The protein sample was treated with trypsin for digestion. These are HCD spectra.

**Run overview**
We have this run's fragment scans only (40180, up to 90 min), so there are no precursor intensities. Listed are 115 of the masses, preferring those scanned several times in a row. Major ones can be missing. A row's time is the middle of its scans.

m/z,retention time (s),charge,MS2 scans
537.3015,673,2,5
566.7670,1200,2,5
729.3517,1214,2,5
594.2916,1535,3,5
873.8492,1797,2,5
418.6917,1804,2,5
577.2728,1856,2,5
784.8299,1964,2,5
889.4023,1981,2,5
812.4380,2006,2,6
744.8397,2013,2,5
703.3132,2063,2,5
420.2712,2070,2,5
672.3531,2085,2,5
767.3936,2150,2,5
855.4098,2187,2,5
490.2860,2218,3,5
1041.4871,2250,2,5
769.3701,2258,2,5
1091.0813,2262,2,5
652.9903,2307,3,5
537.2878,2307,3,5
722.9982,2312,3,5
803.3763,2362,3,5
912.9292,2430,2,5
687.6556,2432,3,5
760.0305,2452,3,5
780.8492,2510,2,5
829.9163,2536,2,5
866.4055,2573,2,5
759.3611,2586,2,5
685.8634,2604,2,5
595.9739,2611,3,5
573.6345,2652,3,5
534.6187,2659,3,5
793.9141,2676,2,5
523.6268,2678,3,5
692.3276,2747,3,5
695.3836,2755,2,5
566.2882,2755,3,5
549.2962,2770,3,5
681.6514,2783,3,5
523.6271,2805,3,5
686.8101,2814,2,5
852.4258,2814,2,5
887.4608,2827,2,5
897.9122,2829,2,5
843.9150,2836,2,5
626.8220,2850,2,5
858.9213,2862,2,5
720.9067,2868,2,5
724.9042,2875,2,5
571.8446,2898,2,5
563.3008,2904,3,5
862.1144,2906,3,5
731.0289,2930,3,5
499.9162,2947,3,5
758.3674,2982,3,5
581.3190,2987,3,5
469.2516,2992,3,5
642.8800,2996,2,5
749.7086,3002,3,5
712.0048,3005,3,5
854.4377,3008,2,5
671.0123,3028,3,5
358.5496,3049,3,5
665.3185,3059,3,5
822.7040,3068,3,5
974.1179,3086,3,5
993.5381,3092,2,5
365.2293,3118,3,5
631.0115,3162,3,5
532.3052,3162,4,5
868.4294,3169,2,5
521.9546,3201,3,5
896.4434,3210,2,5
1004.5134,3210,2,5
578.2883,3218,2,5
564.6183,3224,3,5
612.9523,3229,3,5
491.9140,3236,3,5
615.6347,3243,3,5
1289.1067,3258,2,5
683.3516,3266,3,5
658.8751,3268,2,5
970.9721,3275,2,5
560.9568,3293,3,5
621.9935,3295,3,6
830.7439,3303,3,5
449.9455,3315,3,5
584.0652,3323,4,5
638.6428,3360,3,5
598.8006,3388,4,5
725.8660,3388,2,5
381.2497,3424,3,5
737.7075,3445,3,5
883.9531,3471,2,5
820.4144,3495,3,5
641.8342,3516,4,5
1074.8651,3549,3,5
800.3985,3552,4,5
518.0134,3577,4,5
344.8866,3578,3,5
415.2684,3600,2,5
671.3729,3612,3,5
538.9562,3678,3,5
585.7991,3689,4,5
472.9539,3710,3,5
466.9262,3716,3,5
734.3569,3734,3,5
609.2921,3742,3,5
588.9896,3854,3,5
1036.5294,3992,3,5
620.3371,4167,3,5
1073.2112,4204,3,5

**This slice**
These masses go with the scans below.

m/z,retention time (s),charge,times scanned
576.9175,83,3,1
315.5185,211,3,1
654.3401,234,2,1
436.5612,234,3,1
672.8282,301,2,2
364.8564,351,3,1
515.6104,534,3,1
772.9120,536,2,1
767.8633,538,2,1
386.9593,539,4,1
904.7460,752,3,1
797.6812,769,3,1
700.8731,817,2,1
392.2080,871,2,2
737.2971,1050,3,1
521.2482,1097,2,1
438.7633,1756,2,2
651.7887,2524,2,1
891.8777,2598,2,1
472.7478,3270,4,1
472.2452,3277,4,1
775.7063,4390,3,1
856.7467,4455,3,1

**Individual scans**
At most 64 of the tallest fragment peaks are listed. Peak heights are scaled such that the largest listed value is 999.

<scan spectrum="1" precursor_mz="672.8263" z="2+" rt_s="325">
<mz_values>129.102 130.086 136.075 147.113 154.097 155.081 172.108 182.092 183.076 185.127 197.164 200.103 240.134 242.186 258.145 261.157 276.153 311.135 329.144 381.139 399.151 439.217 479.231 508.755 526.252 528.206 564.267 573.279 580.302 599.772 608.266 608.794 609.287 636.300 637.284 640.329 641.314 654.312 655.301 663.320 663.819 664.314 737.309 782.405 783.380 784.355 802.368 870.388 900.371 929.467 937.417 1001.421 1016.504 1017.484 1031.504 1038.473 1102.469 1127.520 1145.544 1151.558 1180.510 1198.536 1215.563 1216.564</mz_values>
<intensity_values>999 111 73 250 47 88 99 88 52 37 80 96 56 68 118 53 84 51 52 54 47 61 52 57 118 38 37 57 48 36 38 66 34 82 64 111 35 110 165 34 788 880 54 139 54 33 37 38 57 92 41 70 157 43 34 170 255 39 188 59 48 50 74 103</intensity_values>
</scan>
Peptide matches:
1) KITTYEEAM[Oxidation]NK at M+1 - 90%
Labelled peaks:
- 129.102: y1-H2O
- 130.086: y1-NH3
- 136.075: immonium Y
- 147.113: y1
- 242.186: b2
- 261.157: y2
- 479.231: y4
- 599.772: y10-NH3 2+
- 608.266: y5
- 640.329: precursor-CH4SO 2+
- 663.320: precursor-H2O 2+
- 663.819: precursor-NH3 2+
- 737.309: y6
- 900.371: y7
- 1001.421: y8
- 1038.473: y9-CH4SO
- 1102.469: y9
- 1151.558: y10-CH4SO
- 1180.510: b10-NH3
- 1198.536: y10-NH3
- 1215.563: y10
- 1216.564: y10 isotope

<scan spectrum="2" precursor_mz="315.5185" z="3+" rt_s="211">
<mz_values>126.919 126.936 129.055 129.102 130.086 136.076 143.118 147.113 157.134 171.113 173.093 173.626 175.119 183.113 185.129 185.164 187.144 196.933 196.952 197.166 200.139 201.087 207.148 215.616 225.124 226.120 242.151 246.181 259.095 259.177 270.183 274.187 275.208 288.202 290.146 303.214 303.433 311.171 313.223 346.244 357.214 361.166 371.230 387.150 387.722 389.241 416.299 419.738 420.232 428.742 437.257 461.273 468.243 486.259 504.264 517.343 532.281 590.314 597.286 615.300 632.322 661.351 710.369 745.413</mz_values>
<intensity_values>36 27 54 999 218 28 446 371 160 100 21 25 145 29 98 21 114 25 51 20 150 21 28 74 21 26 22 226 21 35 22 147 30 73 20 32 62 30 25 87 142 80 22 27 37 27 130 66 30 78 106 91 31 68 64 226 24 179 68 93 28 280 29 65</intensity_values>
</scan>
Peptide matches:
1) AVLAEDAKK - 99%
Labelled peaks:
- 129.102: y1-H2O
- 130.086: y1-NH3
- 143.118: a2
- 147.113: y1
- 171.113: b2
- 173.626: y3 2+
- 275.208: y2
- 346.244: y3
- 387.150: int(AEDA)
- 387.722: y7 2+
- 428.742: y8-NH3 2+
- 437.257: y8 2+
- 461.273: y4
- 590.314: y5
- 661.351: y6
Apparently also in the isolation window: AKLQEEVK (3+), giving b2 200.139, y2 246.181, b3 313.223, y4 504.264, y5 632.322, y6 745.413

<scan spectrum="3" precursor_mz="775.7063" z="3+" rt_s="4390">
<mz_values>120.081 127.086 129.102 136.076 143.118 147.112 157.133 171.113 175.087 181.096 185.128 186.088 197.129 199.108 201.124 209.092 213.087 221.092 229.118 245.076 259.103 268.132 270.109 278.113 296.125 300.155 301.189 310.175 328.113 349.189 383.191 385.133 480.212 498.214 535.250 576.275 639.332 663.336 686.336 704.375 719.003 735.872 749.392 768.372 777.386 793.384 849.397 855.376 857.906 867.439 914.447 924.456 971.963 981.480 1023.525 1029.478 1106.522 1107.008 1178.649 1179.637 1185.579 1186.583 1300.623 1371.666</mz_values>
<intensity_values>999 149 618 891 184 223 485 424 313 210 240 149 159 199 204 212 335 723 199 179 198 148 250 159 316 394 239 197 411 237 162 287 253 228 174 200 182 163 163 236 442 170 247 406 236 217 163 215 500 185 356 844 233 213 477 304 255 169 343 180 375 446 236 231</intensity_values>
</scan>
Peptide matches:
1) LGPDDIEDVANYVYNKADKW - 99%
Labelled peaks:
- 136.076: immonium Y
- 143.118: a2
- 171.113: b2
- 270.109: int(GPD)
- 328.113: int(PDD)
- 383.191: b4
- 385.133: int(GPDD)
- 480.212: b5-H2O
- 498.214: b5
- 686.336: y11 2+
- 719.003: y18 3+
- 735.872: y12 2+
- 793.384: y13 2+
- 849.397: y14-NH3 2+
- 855.376: b8
- 857.906: y14 2+
- 914.447: y15 2+
- 924.456: y7
- 971.963: y16 2+
- 1023.525: y8
- 1029.478: y17 2+
- 1106.522: y19 2+
- 1186.583: y9
- 1300.623: y10
- 1371.666: y11
Apparently also in the isolation window: LGEIVTTIPTIGFNVETVEYK (3+), giving y1 147.112, b3 300.155, y2 310.175, y5 639.332, y6 768.372, y7 867.439, y8 981.480, y10 1185.579

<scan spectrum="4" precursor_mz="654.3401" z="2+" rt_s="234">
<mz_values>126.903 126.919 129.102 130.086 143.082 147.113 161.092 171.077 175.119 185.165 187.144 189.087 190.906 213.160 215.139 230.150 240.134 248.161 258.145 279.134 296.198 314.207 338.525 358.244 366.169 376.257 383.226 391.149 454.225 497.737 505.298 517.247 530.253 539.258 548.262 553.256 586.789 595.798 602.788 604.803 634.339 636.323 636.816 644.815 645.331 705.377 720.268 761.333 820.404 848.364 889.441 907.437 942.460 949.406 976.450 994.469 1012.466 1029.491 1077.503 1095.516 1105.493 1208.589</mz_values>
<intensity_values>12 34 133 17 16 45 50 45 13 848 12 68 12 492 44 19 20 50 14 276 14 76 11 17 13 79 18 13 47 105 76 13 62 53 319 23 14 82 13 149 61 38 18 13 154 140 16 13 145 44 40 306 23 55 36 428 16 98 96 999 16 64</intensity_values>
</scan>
Peptide matches:
1) VLTSDDAETKTK - 98%
Labelled peaks:
- 129.102: y1-H2O
- 130.086: y1-NH3
- 147.113: y1
- 161.092: int(TS-CO)
- 171.077: int(TS-H2O)
- 185.165: a2
- 187.144: int(LT-CO)
- 189.087: int(TS)
- 213.160: b2
- 215.139: int(LT)
- 230.150: y2-H2O
- 248.161: y2
- 296.198: b3-H2O
- 314.207: b3
- 358.244: y3-H2O
- 376.257: y3
- 383.226: b4-H2O
- 454.225: y8 2+
- 497.737: y9 2+
- 539.258: y10-H2O 2+
- 548.262: y10 2+
- 595.798: y11-H2O 2+
- 604.803: y11 2+
- 645.331: precursor-H2O 2+
- 907.437: y8
- 976.450: y9-H2O
- 994.469: y9
- 1077.503: y10-H2O
- 1095.516: y10
- 1208.589: y11

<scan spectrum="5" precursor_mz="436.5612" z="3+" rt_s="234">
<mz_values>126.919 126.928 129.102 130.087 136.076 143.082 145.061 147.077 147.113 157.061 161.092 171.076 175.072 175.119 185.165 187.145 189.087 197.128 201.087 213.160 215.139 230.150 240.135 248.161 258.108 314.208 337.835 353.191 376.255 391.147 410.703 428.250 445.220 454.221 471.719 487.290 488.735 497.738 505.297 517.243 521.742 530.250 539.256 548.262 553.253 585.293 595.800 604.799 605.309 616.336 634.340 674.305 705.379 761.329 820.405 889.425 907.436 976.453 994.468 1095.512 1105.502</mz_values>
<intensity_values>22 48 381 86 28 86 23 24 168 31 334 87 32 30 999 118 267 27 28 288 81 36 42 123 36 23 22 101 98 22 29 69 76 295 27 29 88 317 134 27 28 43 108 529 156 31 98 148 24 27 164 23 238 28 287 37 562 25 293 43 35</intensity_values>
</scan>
The same neutral mass as scan 4, at another charge and at about the same time. Recurring here: that scan's y3, y8, y8 2+, y9, y9 2+, y10, y10 2+ and y11 2+.
Peptide matches:
1) VLTSDDAETKTK - 95%
Labelled peaks:
- 129.102: y1-H2O
- 130.087: y1-NH3
- 147.113: y1
- 161.092: int(TS-CO)
- 171.076: int(TS-H2O)
- 185.165: a2
- 187.145: int(LT-CO)
- 189.087: int(TS)
- 197.128: int(LT-H2O)
- 201.087: int(AE)
- 213.160: b2
- 215.139: int(LT)
- 230.150: y2-H2O
- 248.161: y2
- 314.208: b3
- 376.255: y3
- 445.220: y8-H2O 2+
- 454.221: y8 2+
- 488.735: y9-H2O 2+
- 497.738: y9 2+
- 539.256: y10-H2O 2+
- 548.262: y10 2+
- 595.800: y11-H2O 2+
- 604.799: y11 2+
- 889.425: y8-H2O
- 907.436: y8
- 976.453: y9-H2O
- 994.468: y9
- 1095.512: y10

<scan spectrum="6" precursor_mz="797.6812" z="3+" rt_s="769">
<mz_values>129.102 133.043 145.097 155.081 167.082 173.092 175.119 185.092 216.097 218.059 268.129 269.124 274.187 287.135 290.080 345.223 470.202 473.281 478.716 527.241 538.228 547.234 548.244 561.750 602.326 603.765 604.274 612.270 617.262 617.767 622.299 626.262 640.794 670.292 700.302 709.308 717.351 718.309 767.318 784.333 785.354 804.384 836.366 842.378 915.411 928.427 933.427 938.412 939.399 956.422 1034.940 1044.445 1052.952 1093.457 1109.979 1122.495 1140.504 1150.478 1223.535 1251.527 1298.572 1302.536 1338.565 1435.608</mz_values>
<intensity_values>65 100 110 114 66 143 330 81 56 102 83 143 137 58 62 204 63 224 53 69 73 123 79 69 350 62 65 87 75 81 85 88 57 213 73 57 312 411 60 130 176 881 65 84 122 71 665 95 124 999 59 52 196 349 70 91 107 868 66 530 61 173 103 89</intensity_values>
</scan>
Peptide matches:
1) ATNPTHYGNPSTGC[Carbamidomethyl]ESDEQAVR - 99%
Labelled peaks:
- 133.043: immonium C(cam)
- 145.097: a2
- 155.081: b2-H2O
- 167.082: int(PS-H2O)
- 173.092: b2
- 175.119: y1
- 185.092: int(PS)
- 216.097: int(TN)
- 218.059: int(GC[Carbamidomethyl])
- 269.124: b3-H2O
- 274.187: y2
- 287.135: b3
- 290.080: int(C[Carbamidomethyl]E)
- 345.223: y3
- 470.202: b9-NH3 2+
- 473.281: y4
- 478.716: b9 2+
- 527.241: b10 2+
- 538.228: y9-H2O 2+
- 547.234: y9 2+
- 561.750: b11-H2O 2+
- 602.326: y5
- 612.270: b12-H2O 2+
- 617.262: y11-H2O 2+
- 617.767: y11-H2O 2+ isotope
- 622.299: b6
- 626.262: y11 2+
- 670.292: int(PTHYGN)
- 709.308: y13-H2O 2+
- 717.351: y6
- 718.309: y13 2+
- 785.354: b7
- 804.384: y7
- 842.378: b8
- 915.411: y8-H2O
- 928.427: a9
- 933.427: y8
- 938.412: b9-H2O
- 939.399: b9-NH3
- 956.422: b9
- 1044.445: y19-NH3 2+
- 1052.952: y19 2+
- 1093.457: y9
- 1109.979: y20 2+
- 1122.495: b11-H2O
- 1140.504: b11
- 1150.478: y10
- 1223.535: b12-H2O
- 1251.527: y11
- 1298.572: b13
- 1338.565: y12
- 1435.608: y13

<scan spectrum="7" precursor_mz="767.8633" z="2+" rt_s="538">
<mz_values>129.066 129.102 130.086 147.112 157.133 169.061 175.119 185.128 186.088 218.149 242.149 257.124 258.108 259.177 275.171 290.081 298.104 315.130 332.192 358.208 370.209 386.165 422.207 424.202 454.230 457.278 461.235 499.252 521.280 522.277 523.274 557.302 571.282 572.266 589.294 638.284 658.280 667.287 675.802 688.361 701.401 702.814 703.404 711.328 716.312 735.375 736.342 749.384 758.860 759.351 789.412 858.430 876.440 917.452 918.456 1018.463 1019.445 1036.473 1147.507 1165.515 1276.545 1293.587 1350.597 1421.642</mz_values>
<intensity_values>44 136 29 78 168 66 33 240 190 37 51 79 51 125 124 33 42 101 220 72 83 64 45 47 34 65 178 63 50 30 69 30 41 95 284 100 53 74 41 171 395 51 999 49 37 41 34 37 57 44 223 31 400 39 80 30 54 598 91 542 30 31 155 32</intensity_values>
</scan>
Peptide matches:
1) LAGQEC[Carbamidomethyl]STVQEGGAK - 99%
Labelled peaks:
- 129.066: int(AG)
- 129.102: y1-H2O
- 130.086: y1-NH3
- 147.112: y1
- 157.133: a2
- 185.128: b2
- 186.088: int(GQ)
- 218.149: y2
- 242.149: b3
- 257.124: int(AGQ)
- 258.108: int(QE)
- 275.171: y3
- 290.081: int(EC[Carbamidomethyl])
- 315.130: int(GQE)
- 332.192: y4
- 370.209: b4
- 386.165: int(AGQE)
- 461.235: y5
- 499.252: b5
- 571.282: y6-H2O
- 572.266: y6-NH3
- 589.294: y6
- 638.284: y12-H2O 2+
- 667.287: y13-NH3 2+
- 675.802: y13 2+
- 688.361: y7
- 702.814: y14-NH3 2+
- 758.860: precursor-H2O 2+
- 759.351: precursor-NH3 2+
- 789.412: y8
- 858.430: y9-H2O
- 876.440: y9
- 1018.463: y10-H2O
- 1019.445: y10-NH3
- 1036.473: y10
- 1147.507: y11-H2O
- 1165.515: y11
- 1276.545: y12-NH3
- 1350.597: y13
- 1421.642: y14

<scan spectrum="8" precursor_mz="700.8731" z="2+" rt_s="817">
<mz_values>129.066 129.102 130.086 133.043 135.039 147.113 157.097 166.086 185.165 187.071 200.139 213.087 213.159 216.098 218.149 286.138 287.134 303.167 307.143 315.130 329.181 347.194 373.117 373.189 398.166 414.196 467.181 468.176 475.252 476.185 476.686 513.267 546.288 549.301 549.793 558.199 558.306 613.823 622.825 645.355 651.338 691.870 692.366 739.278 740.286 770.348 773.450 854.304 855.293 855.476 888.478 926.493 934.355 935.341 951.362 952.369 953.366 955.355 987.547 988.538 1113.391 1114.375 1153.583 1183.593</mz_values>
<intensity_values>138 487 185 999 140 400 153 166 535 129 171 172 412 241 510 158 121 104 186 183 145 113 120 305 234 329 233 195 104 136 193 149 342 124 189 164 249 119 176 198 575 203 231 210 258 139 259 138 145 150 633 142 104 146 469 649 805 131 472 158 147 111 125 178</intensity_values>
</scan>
Peptide matches:
1) VGEQVDKVAQEAK - 99%
Labelled peaks:
- 129.102: a2
- 130.086: y1-NH3
- 147.113: y1
- 157.097: b2
- 187.071: int(GE)
- 200.139: y2-H2O
- 218.149: y2
- 286.138: b3
- 315.130: int(GEQ)
- 329.181: y3-H2O
- 347.194: y3
- 414.196: b4
- 475.252: y4
- 513.267: b5
- 546.288: y5
- 549.301: y10-H2O 2+
- 549.793: y10-NH3 2+
- 558.306: y10 2+
- 613.823: y11-H2O 2+
- 622.825: y11 2+
- 645.355: y6
- 651.338: y12 2+
- 691.870: precursor-H2O 2+
- 692.366: precursor-H2O 2+ isotope
- 773.450: y7
- 888.478: y8
- 926.493: b9
- 987.547: y9
- 1183.593: b11

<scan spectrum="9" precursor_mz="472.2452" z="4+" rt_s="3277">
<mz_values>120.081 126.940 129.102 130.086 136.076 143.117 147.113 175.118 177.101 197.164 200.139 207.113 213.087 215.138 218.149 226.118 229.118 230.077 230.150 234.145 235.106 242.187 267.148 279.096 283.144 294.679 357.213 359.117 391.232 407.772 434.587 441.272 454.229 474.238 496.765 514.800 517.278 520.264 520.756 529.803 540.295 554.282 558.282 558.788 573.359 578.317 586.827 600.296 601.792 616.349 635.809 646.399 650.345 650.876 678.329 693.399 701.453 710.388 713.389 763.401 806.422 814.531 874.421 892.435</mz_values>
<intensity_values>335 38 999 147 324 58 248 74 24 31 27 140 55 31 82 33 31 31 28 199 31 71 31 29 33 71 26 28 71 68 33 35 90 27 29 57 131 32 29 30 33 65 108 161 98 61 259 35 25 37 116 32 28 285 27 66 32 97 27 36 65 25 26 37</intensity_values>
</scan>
Peptide matches:
1) AKVM[Oxidation]AVYDSVKDITDSK - 99%
Labelled peaks:
- 129.102: y1-H2O
- 130.086: y1-NH3
- 136.076: immonium Y
- 147.113: y1
- 200.139: b2
- 234.145: y2
- 357.213: int(KDI)
- 496.765: y9 2+
- 517.278: b5
- 554.282: y10 2+
- 616.349: b6
- 635.809: y11 2+
- 678.329: y6
- 806.422: y7

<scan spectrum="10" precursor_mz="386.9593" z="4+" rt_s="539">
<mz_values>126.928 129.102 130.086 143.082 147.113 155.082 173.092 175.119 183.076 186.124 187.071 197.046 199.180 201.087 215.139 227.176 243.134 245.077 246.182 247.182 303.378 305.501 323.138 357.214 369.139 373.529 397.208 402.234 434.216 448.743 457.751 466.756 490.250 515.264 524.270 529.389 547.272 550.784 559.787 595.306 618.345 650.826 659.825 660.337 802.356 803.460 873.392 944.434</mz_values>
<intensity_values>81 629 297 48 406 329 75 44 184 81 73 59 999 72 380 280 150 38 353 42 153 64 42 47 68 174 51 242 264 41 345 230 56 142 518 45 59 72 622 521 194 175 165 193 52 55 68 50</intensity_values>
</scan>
Peptide matches:
1) LLEAADEGKKDEVK - 99%
Labelled peaks:
- 129.102: y1-H2O
- 130.086: y1-NH3
- 143.082: int(AA)
- 147.113: y1
- 173.092: int(EA-CO)
- 183.076: int(EA-H2O)
- 186.124: int(GK)
- 187.071: int(AD)
- 199.180: a2
- 201.087: int(EA)
- 215.139: int(LE-CO)
- 227.176: b2
- 243.134: int(LE)
- 245.077: int(DE)
- 246.182: y2
- 357.214: y3-H2O
- 373.529: y10 3+
- 397.208: y11 3+
- 402.234: y7 2+
- 457.751: y8-H2O 2+
- 466.756: y8 2+
- 490.250: y4
- 515.264: y9-H2O 2+
- 524.270: y9 2+
- 550.784: y10-H2O 2+
- 559.787: y10 2+
- 595.306: y11 2+
- 618.345: y5
- 650.826: y12-H2O 2+
- 659.825: y12 2+
- 803.460: y7

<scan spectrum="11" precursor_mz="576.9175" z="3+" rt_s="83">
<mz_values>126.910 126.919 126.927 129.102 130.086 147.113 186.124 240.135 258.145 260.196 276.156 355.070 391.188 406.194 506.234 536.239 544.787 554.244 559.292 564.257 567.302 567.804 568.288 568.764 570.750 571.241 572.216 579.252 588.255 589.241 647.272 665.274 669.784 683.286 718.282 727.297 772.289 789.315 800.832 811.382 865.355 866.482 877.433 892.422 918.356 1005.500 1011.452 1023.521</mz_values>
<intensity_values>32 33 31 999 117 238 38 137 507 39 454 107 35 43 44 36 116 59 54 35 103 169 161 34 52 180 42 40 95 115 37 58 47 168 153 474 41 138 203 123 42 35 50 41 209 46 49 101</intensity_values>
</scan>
Peptide matches:
1) KGC[Carbamidomethyl]QDEAEKEYDEK - 99%
Labelled peaks:
- 129.102: y1-H2O
- 130.086: y1-NH3
- 147.113: y1
- 186.124: b2
- 258.145: y2-H2O
- 276.156: y2
- 391.188: y3
- 406.194: y6 2+
- 506.234: y8 2+
- 536.239: y4-H2O
- 554.244: y4
- 570.750: y9 2+
- 571.241: precursor-NH3 3+
- 572.216: b5-NH3
- 579.252: b10-H2O 2+
- 588.255: b10 2+
- 589.241: b5
- 665.274: y5-H2O
- 669.784: b11 2+
- 683.286: y5
- 718.282: b6
- 727.297: b12 2+
- 772.289: b7-NH3
- 789.315: b7
- 800.832: y13 2+
- 811.382: y6
- 918.356: b8
- 1011.452: y8

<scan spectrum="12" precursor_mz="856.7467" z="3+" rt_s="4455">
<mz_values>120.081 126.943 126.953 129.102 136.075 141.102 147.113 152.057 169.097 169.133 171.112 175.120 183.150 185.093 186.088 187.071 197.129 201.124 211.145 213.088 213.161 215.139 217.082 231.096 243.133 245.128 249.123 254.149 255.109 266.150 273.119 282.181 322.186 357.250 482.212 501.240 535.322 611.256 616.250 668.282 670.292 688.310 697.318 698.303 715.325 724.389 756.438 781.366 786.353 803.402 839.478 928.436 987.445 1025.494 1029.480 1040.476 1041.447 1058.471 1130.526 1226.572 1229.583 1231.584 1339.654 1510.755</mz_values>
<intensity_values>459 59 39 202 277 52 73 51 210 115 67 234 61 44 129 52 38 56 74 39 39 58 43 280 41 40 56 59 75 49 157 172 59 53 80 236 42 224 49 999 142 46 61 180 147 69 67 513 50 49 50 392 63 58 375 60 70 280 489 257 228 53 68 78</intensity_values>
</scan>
Peptide matches:
1) ANSVDEVSGQAPAIVTTFLGEC[Carbamidomethyl]FR - 90%
Labelled peaks:
- 120.081: immonium F
- 141.102: int(AP-CO)
- 169.097: int(AP)
- 171.112: int(LG)
- 175.120: y1
- 186.088: b2
- 187.071: int(GE)
- 201.124: int(VT)
- 213.161: int(IV)
- 245.128: a3
- 249.123: int(TF)
- 255.109: b3-H2O
- 273.119: b3
- 282.181: int(PAI)
- 322.186: y2
- 482.212: y3
- 611.256: y4
- 616.250: b6
- 668.282: y5
- 697.318: b7-H2O
- 698.303: b7-NH3
- 715.325: b7
- 781.366: y6
- 928.436: y7
- 987.445: b10
- 1029.480: y8
- 1040.476: b11-H2O
- 1041.447: b11-NH3
- 1058.471: b11
- 1130.526: y9
- 1226.572: b13
- 1229.583: y10
- 1339.654: b14
- 1510.755: y13

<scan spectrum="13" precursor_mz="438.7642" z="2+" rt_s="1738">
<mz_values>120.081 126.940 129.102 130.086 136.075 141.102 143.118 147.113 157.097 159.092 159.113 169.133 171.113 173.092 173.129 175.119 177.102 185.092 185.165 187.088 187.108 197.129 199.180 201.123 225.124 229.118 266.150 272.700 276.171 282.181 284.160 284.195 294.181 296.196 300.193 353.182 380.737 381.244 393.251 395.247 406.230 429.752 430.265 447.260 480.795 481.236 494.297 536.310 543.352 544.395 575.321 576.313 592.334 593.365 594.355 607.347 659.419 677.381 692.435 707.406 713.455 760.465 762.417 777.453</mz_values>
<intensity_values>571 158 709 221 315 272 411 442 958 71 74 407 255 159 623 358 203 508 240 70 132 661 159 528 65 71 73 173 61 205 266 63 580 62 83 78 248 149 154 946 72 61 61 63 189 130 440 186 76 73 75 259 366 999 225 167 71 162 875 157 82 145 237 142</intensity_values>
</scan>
Peptide matches:
1) SPVVTVFK - 99%
Labelled peaks:
- 120.081: immonium F
- 129.102: y1-H2O
- 130.086: y1-NH3
- 147.113: y1
- 157.097: a2
- 169.133: int(PV-CO)
- 173.129: int(VT-CO)
- 185.092: b2
- 197.129: int(PV)
- 201.123: int(VT)
- 266.150: b3-H2O
- 276.171: y2-H2O
- 282.181: int(VVT-H2O)
- 284.160: b3
- 294.181: y2
- 296.196: int(PVV)
- 300.193: int(VVT)
- 393.251: y3
- 395.247: y7 2+
- 447.260: int(VTVF)
- 494.297: y4
- 593.365: y5
- 692.435: y6

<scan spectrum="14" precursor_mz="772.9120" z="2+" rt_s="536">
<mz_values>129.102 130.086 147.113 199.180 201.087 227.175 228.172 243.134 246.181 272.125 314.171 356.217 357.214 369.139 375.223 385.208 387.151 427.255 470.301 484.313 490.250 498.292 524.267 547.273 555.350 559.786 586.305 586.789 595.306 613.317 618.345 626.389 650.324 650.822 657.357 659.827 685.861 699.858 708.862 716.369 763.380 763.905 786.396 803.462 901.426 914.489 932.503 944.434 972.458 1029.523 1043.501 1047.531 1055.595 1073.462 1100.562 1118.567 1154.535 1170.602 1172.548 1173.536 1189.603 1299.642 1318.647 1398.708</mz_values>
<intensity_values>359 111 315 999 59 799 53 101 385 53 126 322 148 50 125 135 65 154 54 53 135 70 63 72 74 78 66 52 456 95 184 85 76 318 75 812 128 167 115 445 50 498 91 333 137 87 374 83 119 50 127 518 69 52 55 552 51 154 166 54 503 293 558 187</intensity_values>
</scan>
The same neutral mass as scan 10, at another charge and at about the same time. Shared peaks include scan 10's y2, y4, y5, y7, y9 2+, y10 2+, y11 2+ and y12 2+.
Peptide matches:
1) LLEAADEGKKDEVK - 99%
Labelled peaks:
- 129.102: y1-H2O
- 130.086: y1-NH3
- 147.113: y1
- 199.180: a2
- 201.087: int(EA)
- 227.175: b2
- 228.172: y2-H2O
- 243.134: int(LE)
- 246.181: y2
- 272.125: int(EAA)
- 314.171: int(LEA)
- 356.217: b3
- 357.214: y3-H2O
- 375.223: y3
- 385.208: int(LEAA)
- 387.151: int(EAAD)
- 427.255: b4
- 490.250: y4
- 498.292: b5
- 524.267: y9 2+
- 559.786: y10 2+
- 586.305: y11-H2O 2+
- 586.789: y11-NH3 2+
- 595.306: y11 2+
- 613.317: b6
- 618.345: y5
- 650.324: b12 2+
- 650.822: y12-H2O 2+
- 659.827: y12 2+
- 699.858: b13 2+
- 716.369: y13 2+
- 763.905: precursor-H2O 2+
- 803.462: y7
- 914.489: y8-H2O
- 932.503: y8
- 1029.523: y9-H2O
- 1047.531: y9
- 1100.562: y10-H2O
- 1118.567: y10
- 1170.602: b11
- 1189.603: y11
- 1299.642: b12
- 1318.647: y12
- 1398.708: b13

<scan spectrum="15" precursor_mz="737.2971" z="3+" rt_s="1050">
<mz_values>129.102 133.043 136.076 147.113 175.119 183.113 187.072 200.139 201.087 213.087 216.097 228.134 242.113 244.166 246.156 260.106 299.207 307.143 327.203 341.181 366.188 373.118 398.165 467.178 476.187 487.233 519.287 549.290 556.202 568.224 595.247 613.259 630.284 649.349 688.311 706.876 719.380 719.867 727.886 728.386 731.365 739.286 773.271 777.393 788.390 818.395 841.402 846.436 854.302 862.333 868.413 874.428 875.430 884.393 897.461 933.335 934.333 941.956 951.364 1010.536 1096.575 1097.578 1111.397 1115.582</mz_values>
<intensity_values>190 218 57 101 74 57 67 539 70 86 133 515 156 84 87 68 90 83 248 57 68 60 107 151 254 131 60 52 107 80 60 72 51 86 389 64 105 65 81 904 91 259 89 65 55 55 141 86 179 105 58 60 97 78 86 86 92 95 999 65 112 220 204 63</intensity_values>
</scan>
Peptide matches:
1) NIVC[Carbamidomethyl]PDGQSQC[Carbamidomethyl]PDGNTC[Carbamidomethyl]C[Carbamidomethyl]K - 99%
Labelled peaks:
- 129.102: y1-H2O
- 133.043: immonium C(cam)
- 147.113: y1
- 200.139: a2
- 213.087: int(PD)
- 216.097: int(QS)
- 228.134: b2
- 260.106: int(VC[Carbamidomethyl])
- 299.207: a3
- 307.143: y2
- 327.203: b3
- 373.118: int(C[Carbamidomethyl]PD)
- 398.165: int(PDGQ)
- 467.178: y3
- 476.187: y8 2+
- 487.233: b4
- 556.202: y9 2+
- 568.224: y4
- 613.259: int(PDGQSQ)
- 739.286: y6
- 862.333: y15 2+
- 884.393: b8
- 933.335: y16-H2O 2+
- 934.333: y8-NH3
- 951.364: y8
- 1111.397: y9

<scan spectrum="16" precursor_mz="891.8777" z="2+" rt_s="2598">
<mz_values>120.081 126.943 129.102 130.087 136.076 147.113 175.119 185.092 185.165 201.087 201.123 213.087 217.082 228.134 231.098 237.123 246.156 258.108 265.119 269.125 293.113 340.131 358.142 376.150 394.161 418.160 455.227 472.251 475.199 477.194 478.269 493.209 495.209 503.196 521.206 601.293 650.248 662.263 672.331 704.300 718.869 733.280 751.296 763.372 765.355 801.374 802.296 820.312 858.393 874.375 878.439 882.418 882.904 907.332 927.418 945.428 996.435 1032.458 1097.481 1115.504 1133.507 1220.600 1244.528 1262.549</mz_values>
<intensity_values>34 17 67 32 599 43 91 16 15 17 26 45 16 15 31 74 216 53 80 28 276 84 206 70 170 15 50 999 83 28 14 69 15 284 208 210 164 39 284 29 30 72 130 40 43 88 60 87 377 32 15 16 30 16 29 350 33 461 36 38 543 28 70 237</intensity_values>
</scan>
Peptide matches:
1) C[Pyro-carbamidomethyl]LTYETSSGEAEPEAR - 70%
Labelled peaks:
- 136.076: immonium Y
- 175.119: y1
- 201.087: int(EA)
- 213.087: int(ET-H2O)
- 231.098: int(ET)
- 237.123: int(TY-CO)
- 246.156: y2
- 258.108: int(GEA)
- 265.119: int(TY)
- 293.113: int(YE)
- 340.131: b3-H2O
- 358.142: b3
- 376.150: int(TYE-H2O)
- 394.161: int(TYE)
- 455.227: y4-NH3
- 472.251: y4
- 493.209: a4
- 495.209: int(TYET)
- 503.196: b4-H2O
- 521.206: b4
- 601.293: y5
- 650.248: b5
- 672.331: y6
- 704.300: y13-H2O 2+
- 733.280: b6-H2O
- 751.296: b6
- 801.374: y7
- 820.312: b7-H2O
- 858.393: y8
- 927.418: y9-H2O
- 945.428: y9
- 1032.458: y10
- 1115.504: y11-H2O
- 1133.507: y11
- 1244.528: y12-H2O
- 1262.549: y12

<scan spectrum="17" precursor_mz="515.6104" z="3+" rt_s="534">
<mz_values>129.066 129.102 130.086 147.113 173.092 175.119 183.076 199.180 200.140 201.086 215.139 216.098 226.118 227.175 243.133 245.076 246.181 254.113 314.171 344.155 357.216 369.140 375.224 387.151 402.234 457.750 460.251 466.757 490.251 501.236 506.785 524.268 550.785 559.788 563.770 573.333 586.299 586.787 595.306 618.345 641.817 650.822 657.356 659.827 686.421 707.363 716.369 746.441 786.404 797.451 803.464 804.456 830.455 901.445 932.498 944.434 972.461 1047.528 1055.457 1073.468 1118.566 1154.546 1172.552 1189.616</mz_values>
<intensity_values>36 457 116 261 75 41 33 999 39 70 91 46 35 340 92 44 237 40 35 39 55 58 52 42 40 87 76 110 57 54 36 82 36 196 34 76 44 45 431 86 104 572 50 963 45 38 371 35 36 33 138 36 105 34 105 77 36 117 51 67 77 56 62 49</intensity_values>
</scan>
The same neutral mass as scan 14, in a different charge state and at about the same time. Recurring here: that scan's y8, y9, y9 2+, y10, y10 2+, y11 2+, y12 2+ and y13 2+.
Peptide matches:
1) LLEAADEGKKDEVK - 99%
Labelled peaks:
- 129.102: y1-H2O
- 130.086: y1-NH3
- 147.113: y1
- 173.092: int(EA-CO)
- 183.076: int(EA-H2O)
- 199.180: a2
- 201.086: int(EA)
- 215.139: int(LE-CO)
- 227.175: b2
- 243.133: int(LE)
- 245.076: int(DE)
- 246.181: y2
- 314.171: int(LEA)
- 357.216: y3-H2O
- 375.224: y3
- 387.151: int(EAAD)
- 402.234: y7 2+
- 457.750: y8-H2O 2+
- 466.757: y8 2+
- 490.251: y4
- 524.268: y9 2+
- 550.785: y10-H2O 2+
- 559.788: y10 2+
- 586.299: y11-H2O 2+
- 586.787: y11-NH3 2+
- 595.306: y11 2+
- 618.345: y5
- 641.817: b12-NH3 2+
- 650.822: y12-H2O 2+
- 659.827: y12 2+
- 707.363: y13-H2O 2+
- 716.369: y13 2+
- 746.441: y6
- 803.464: y7
- 932.498: y8
- 1047.528: y9
- 1118.566: y10

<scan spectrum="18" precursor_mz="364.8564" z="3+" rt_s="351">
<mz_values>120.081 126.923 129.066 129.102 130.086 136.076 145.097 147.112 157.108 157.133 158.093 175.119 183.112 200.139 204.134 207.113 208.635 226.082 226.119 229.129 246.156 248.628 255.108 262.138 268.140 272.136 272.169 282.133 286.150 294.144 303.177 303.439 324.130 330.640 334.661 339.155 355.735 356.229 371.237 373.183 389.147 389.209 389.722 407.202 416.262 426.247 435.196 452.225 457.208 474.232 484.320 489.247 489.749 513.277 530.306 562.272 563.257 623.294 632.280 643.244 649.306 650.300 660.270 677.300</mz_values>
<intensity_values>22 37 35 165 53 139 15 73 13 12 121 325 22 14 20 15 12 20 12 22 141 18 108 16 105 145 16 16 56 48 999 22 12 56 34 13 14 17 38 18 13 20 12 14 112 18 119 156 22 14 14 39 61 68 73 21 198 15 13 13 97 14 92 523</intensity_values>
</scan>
Peptide matches:
1) DRYQNIGAR - 99%
Labelled peaks:
- 129.066: int(GA)
- 136.076: immonium Y
- 157.108: y1-H2O
- 158.093: y1-NH3
- 175.119: y1
- 208.635: y4 2+
- 229.129: y2-NH3
- 246.156: y2
- 255.108: b2-NH3
- 272.136: b2
- 282.133: b4 2+
- 286.150: y3-NH3
- 303.177: y3
- 330.640: b5-NH3 2+
- 339.155: b5 2+
- 407.202: a3
- 416.262: y4
- 435.196: b3
- 513.277: y5-NH3
- 530.306: y5
- 562.272: int(RYQN)
- 563.257: b4
- 649.306: a5
- 660.270: b5-NH3
- 677.300: b5

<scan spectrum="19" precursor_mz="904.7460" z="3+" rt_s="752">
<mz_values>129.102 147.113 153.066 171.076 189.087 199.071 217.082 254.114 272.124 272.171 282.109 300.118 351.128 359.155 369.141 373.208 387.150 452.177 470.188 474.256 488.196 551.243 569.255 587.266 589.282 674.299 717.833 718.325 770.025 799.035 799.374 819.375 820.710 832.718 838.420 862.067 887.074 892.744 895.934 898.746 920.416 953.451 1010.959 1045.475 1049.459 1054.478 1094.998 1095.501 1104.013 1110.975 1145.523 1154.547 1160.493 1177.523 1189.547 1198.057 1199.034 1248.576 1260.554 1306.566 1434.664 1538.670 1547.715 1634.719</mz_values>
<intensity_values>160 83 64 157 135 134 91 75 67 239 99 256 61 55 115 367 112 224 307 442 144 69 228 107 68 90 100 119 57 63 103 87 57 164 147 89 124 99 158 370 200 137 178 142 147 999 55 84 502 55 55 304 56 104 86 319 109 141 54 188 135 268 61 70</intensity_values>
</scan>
Peptide matches:
1) ESTSTVSDDDKIKEQETTEDTPEK - 75%
Labelled peaks:
- 129.102: y1-H2O
- 147.113: y1
- 189.087: a2
- 199.071: b2-H2O
- 217.082: b2
- 300.118: b3-H2O
- 359.155: int(DDK)
- 373.208: y3
- 387.150: b4-H2O
- 474.256: y4
- 488.196: b5-H2O
- 587.266: b6-H2O
- 589.282: y5
- 674.299: b7-H2O
- 717.833: y12 2+
- 718.325: y6
- 799.035: y21 3+
- 799.374: y21 3+ isotope
- 819.375: y7
- 832.718: y22 3+
- 838.420: y14 2+
- 895.934: y15 2+
- 898.746: precursor-H2O 3+
- 920.416: y8
- 953.451: y16 2+
- 1010.959: y17 2+
- 1045.475: y18-H2O 2+
- 1049.459: y9
- 1054.478: y18 2+
- 1094.998: y19-H2O 2+
- 1095.501: y19-NH3 2+
- 1104.013: y19 2+
- 1110.975: b20-H2O 2+
- 1145.523: y20-H2O 2+
- 1154.547: y20 2+
- 1160.493: y10-NH3
- 1177.523: y10
- 1189.547: y21-NH3 2+
- 1198.057: y21 2+
- 1248.576: y22 2+
- 1260.554: b12-H2O
- 1306.566: y11
- 1434.664: y12

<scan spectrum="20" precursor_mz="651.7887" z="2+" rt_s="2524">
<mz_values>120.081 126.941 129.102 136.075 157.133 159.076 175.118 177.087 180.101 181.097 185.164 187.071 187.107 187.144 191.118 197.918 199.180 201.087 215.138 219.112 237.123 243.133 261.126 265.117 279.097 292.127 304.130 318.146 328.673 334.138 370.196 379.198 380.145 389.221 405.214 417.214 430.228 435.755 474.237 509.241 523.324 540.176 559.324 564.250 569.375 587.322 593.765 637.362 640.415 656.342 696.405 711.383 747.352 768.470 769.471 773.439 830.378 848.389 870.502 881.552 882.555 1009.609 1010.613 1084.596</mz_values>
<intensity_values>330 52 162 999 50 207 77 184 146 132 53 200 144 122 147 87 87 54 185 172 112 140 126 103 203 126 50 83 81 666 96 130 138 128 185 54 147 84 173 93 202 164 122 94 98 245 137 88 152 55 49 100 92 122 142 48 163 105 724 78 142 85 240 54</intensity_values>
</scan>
Peptide matches:
1) IM[Oxidation]GVGLC[Carbamidomethyl]TYDAS - 95%
Labelled peaks:
- 136.075: immonium Y
- 159.076: y2-H2O
- 177.087: y2
- 261.126: b2
- 304.130: int(M[Oxidation]GV)
- 318.146: b3
- 380.145: int(TYD)
- 389.221: a4
- 417.214: b4
- 474.237: b5
- 523.324: b6-CH4SO
- 540.176: int(C[Carbamidomethyl]TYD)
- 559.324: a6
- 587.322: b6
- 747.352: b7

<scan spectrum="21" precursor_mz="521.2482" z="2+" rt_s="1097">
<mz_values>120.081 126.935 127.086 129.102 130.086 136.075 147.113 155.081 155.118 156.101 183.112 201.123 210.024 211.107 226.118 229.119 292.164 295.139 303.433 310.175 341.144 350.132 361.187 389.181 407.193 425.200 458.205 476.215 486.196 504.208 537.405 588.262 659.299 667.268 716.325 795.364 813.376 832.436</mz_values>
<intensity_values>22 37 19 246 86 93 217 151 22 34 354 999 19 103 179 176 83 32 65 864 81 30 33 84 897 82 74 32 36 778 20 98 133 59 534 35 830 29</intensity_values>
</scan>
Peptide matches:
1) EVPGAYDYK - 99%
Labelled peaks:
- 127.086: int(PG-CO)
- 129.102: y1-H2O
- 130.086: y1-NH3
- 136.075: immonium Y
- 147.113: y1
- 155.081: int(PG)
- 201.123: a2
- 211.107: b2-H2O
- 226.118: int(PGA)
- 229.119: b2
- 292.164: y2-H2O
- 310.175: y2
- 350.132: int(AYD)
- 389.181: int(PGAY)
- 407.193: y7 2+
- 425.200: y3
- 504.208: int(PGAYD)
- 588.262: y4
- 659.299: y5
- 667.268: int(PGAYDY)
- 716.325: y6
- 795.364: y7-H2O
- 813.376: y7

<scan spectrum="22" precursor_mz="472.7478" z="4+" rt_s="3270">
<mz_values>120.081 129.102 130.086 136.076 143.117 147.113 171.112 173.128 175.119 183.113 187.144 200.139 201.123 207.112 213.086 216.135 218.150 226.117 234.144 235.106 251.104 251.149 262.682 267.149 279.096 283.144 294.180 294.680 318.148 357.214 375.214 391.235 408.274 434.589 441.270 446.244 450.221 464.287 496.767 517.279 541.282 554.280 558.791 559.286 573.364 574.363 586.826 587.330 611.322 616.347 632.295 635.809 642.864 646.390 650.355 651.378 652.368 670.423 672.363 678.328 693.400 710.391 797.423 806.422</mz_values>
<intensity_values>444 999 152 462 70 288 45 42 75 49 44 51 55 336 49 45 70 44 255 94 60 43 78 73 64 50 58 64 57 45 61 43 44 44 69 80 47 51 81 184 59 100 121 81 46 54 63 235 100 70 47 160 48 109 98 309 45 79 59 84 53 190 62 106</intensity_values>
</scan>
Peptide matches:
1) AKVM[Oxidation]AVYDSVKDITDSK at M+2 - 99%
Labelled peaks:
- 129.102: y1-H2O
- 130.086: y1-NH3
- 136.076: immonium Y
- 147.113: y1
- 183.113: b2-NH3
- 200.139: b2
- 216.135: y2-H2O
- 234.144: y2
- 318.148: int(VM[Oxidation]A)
- 357.214: int(KDI)
- 446.244: b4
- 450.221: y4
- 496.767: y9 2+
- 517.279: b5
- 554.280: y10 2+
- 616.347: b6
- 635.809: y11 2+
- 678.328: y6
- 806.422: y7

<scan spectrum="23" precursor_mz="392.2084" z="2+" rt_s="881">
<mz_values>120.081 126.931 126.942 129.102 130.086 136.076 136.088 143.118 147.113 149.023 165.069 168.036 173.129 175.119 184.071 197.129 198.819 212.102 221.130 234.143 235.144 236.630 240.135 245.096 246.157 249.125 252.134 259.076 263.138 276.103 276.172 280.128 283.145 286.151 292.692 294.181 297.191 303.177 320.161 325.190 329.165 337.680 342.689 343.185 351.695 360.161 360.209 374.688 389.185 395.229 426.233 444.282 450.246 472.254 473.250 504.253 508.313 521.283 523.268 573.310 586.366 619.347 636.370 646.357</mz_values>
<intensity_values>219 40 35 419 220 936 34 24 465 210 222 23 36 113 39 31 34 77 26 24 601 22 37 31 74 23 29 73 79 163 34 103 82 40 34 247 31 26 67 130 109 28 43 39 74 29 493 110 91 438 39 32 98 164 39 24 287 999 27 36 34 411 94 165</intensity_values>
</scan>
Peptide matches: none found

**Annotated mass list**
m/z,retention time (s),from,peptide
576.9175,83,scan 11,KGC[Carbamidomethyl]QDEAEKEYDEK
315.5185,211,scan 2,AVLAEDAKK
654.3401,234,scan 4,VLTSDDAETKTK
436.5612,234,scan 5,VLTSDDAETKTK
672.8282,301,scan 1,KITTYEEAM[Oxidation]NK at M+1
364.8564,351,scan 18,DRYQNIGAR
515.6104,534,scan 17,LLEAADEGKKDEVK
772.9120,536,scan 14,LLEAADEGKKDEVK
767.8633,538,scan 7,LAGQEC[Carbamidomethyl]STVQEGGAK
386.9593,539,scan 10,LLEAADEGKKDEVK
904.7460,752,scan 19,ESTSTVSDDDKIKEQETTEDTPEK (uncertain)
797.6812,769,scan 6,ATNPTHYGNPSTGC[Carbamidomethyl]ESDEQAVR
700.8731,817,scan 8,VGEQVDKVAQEAK
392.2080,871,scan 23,unlabelled
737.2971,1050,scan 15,NIVC[Carbamidomethyl]PDGQSQC[Carbamidomethyl]PDGNTC[Carbamidomethyl]C[Carbamidomethyl]K
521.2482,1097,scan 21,EVPGAYDYK
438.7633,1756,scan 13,SPVVTVFK
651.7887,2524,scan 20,IM[Oxidation]GVGLC[Carbamidomethyl]TYDAS
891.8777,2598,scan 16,C[Pyro-carbamidomethyl]LTYETSSGEAEPEAR (uncertain)
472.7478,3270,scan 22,AKVM[Oxidation]AVYDSVKDITDSK at M+2
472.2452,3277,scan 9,AKVM[Oxidation]AVYDSVKDITDSK
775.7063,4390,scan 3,LGPDDIEDVANYVYNKADKW
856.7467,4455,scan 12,ANSVDEVSGQAPAIVTTFLGEC[Carbamidomethyl]FR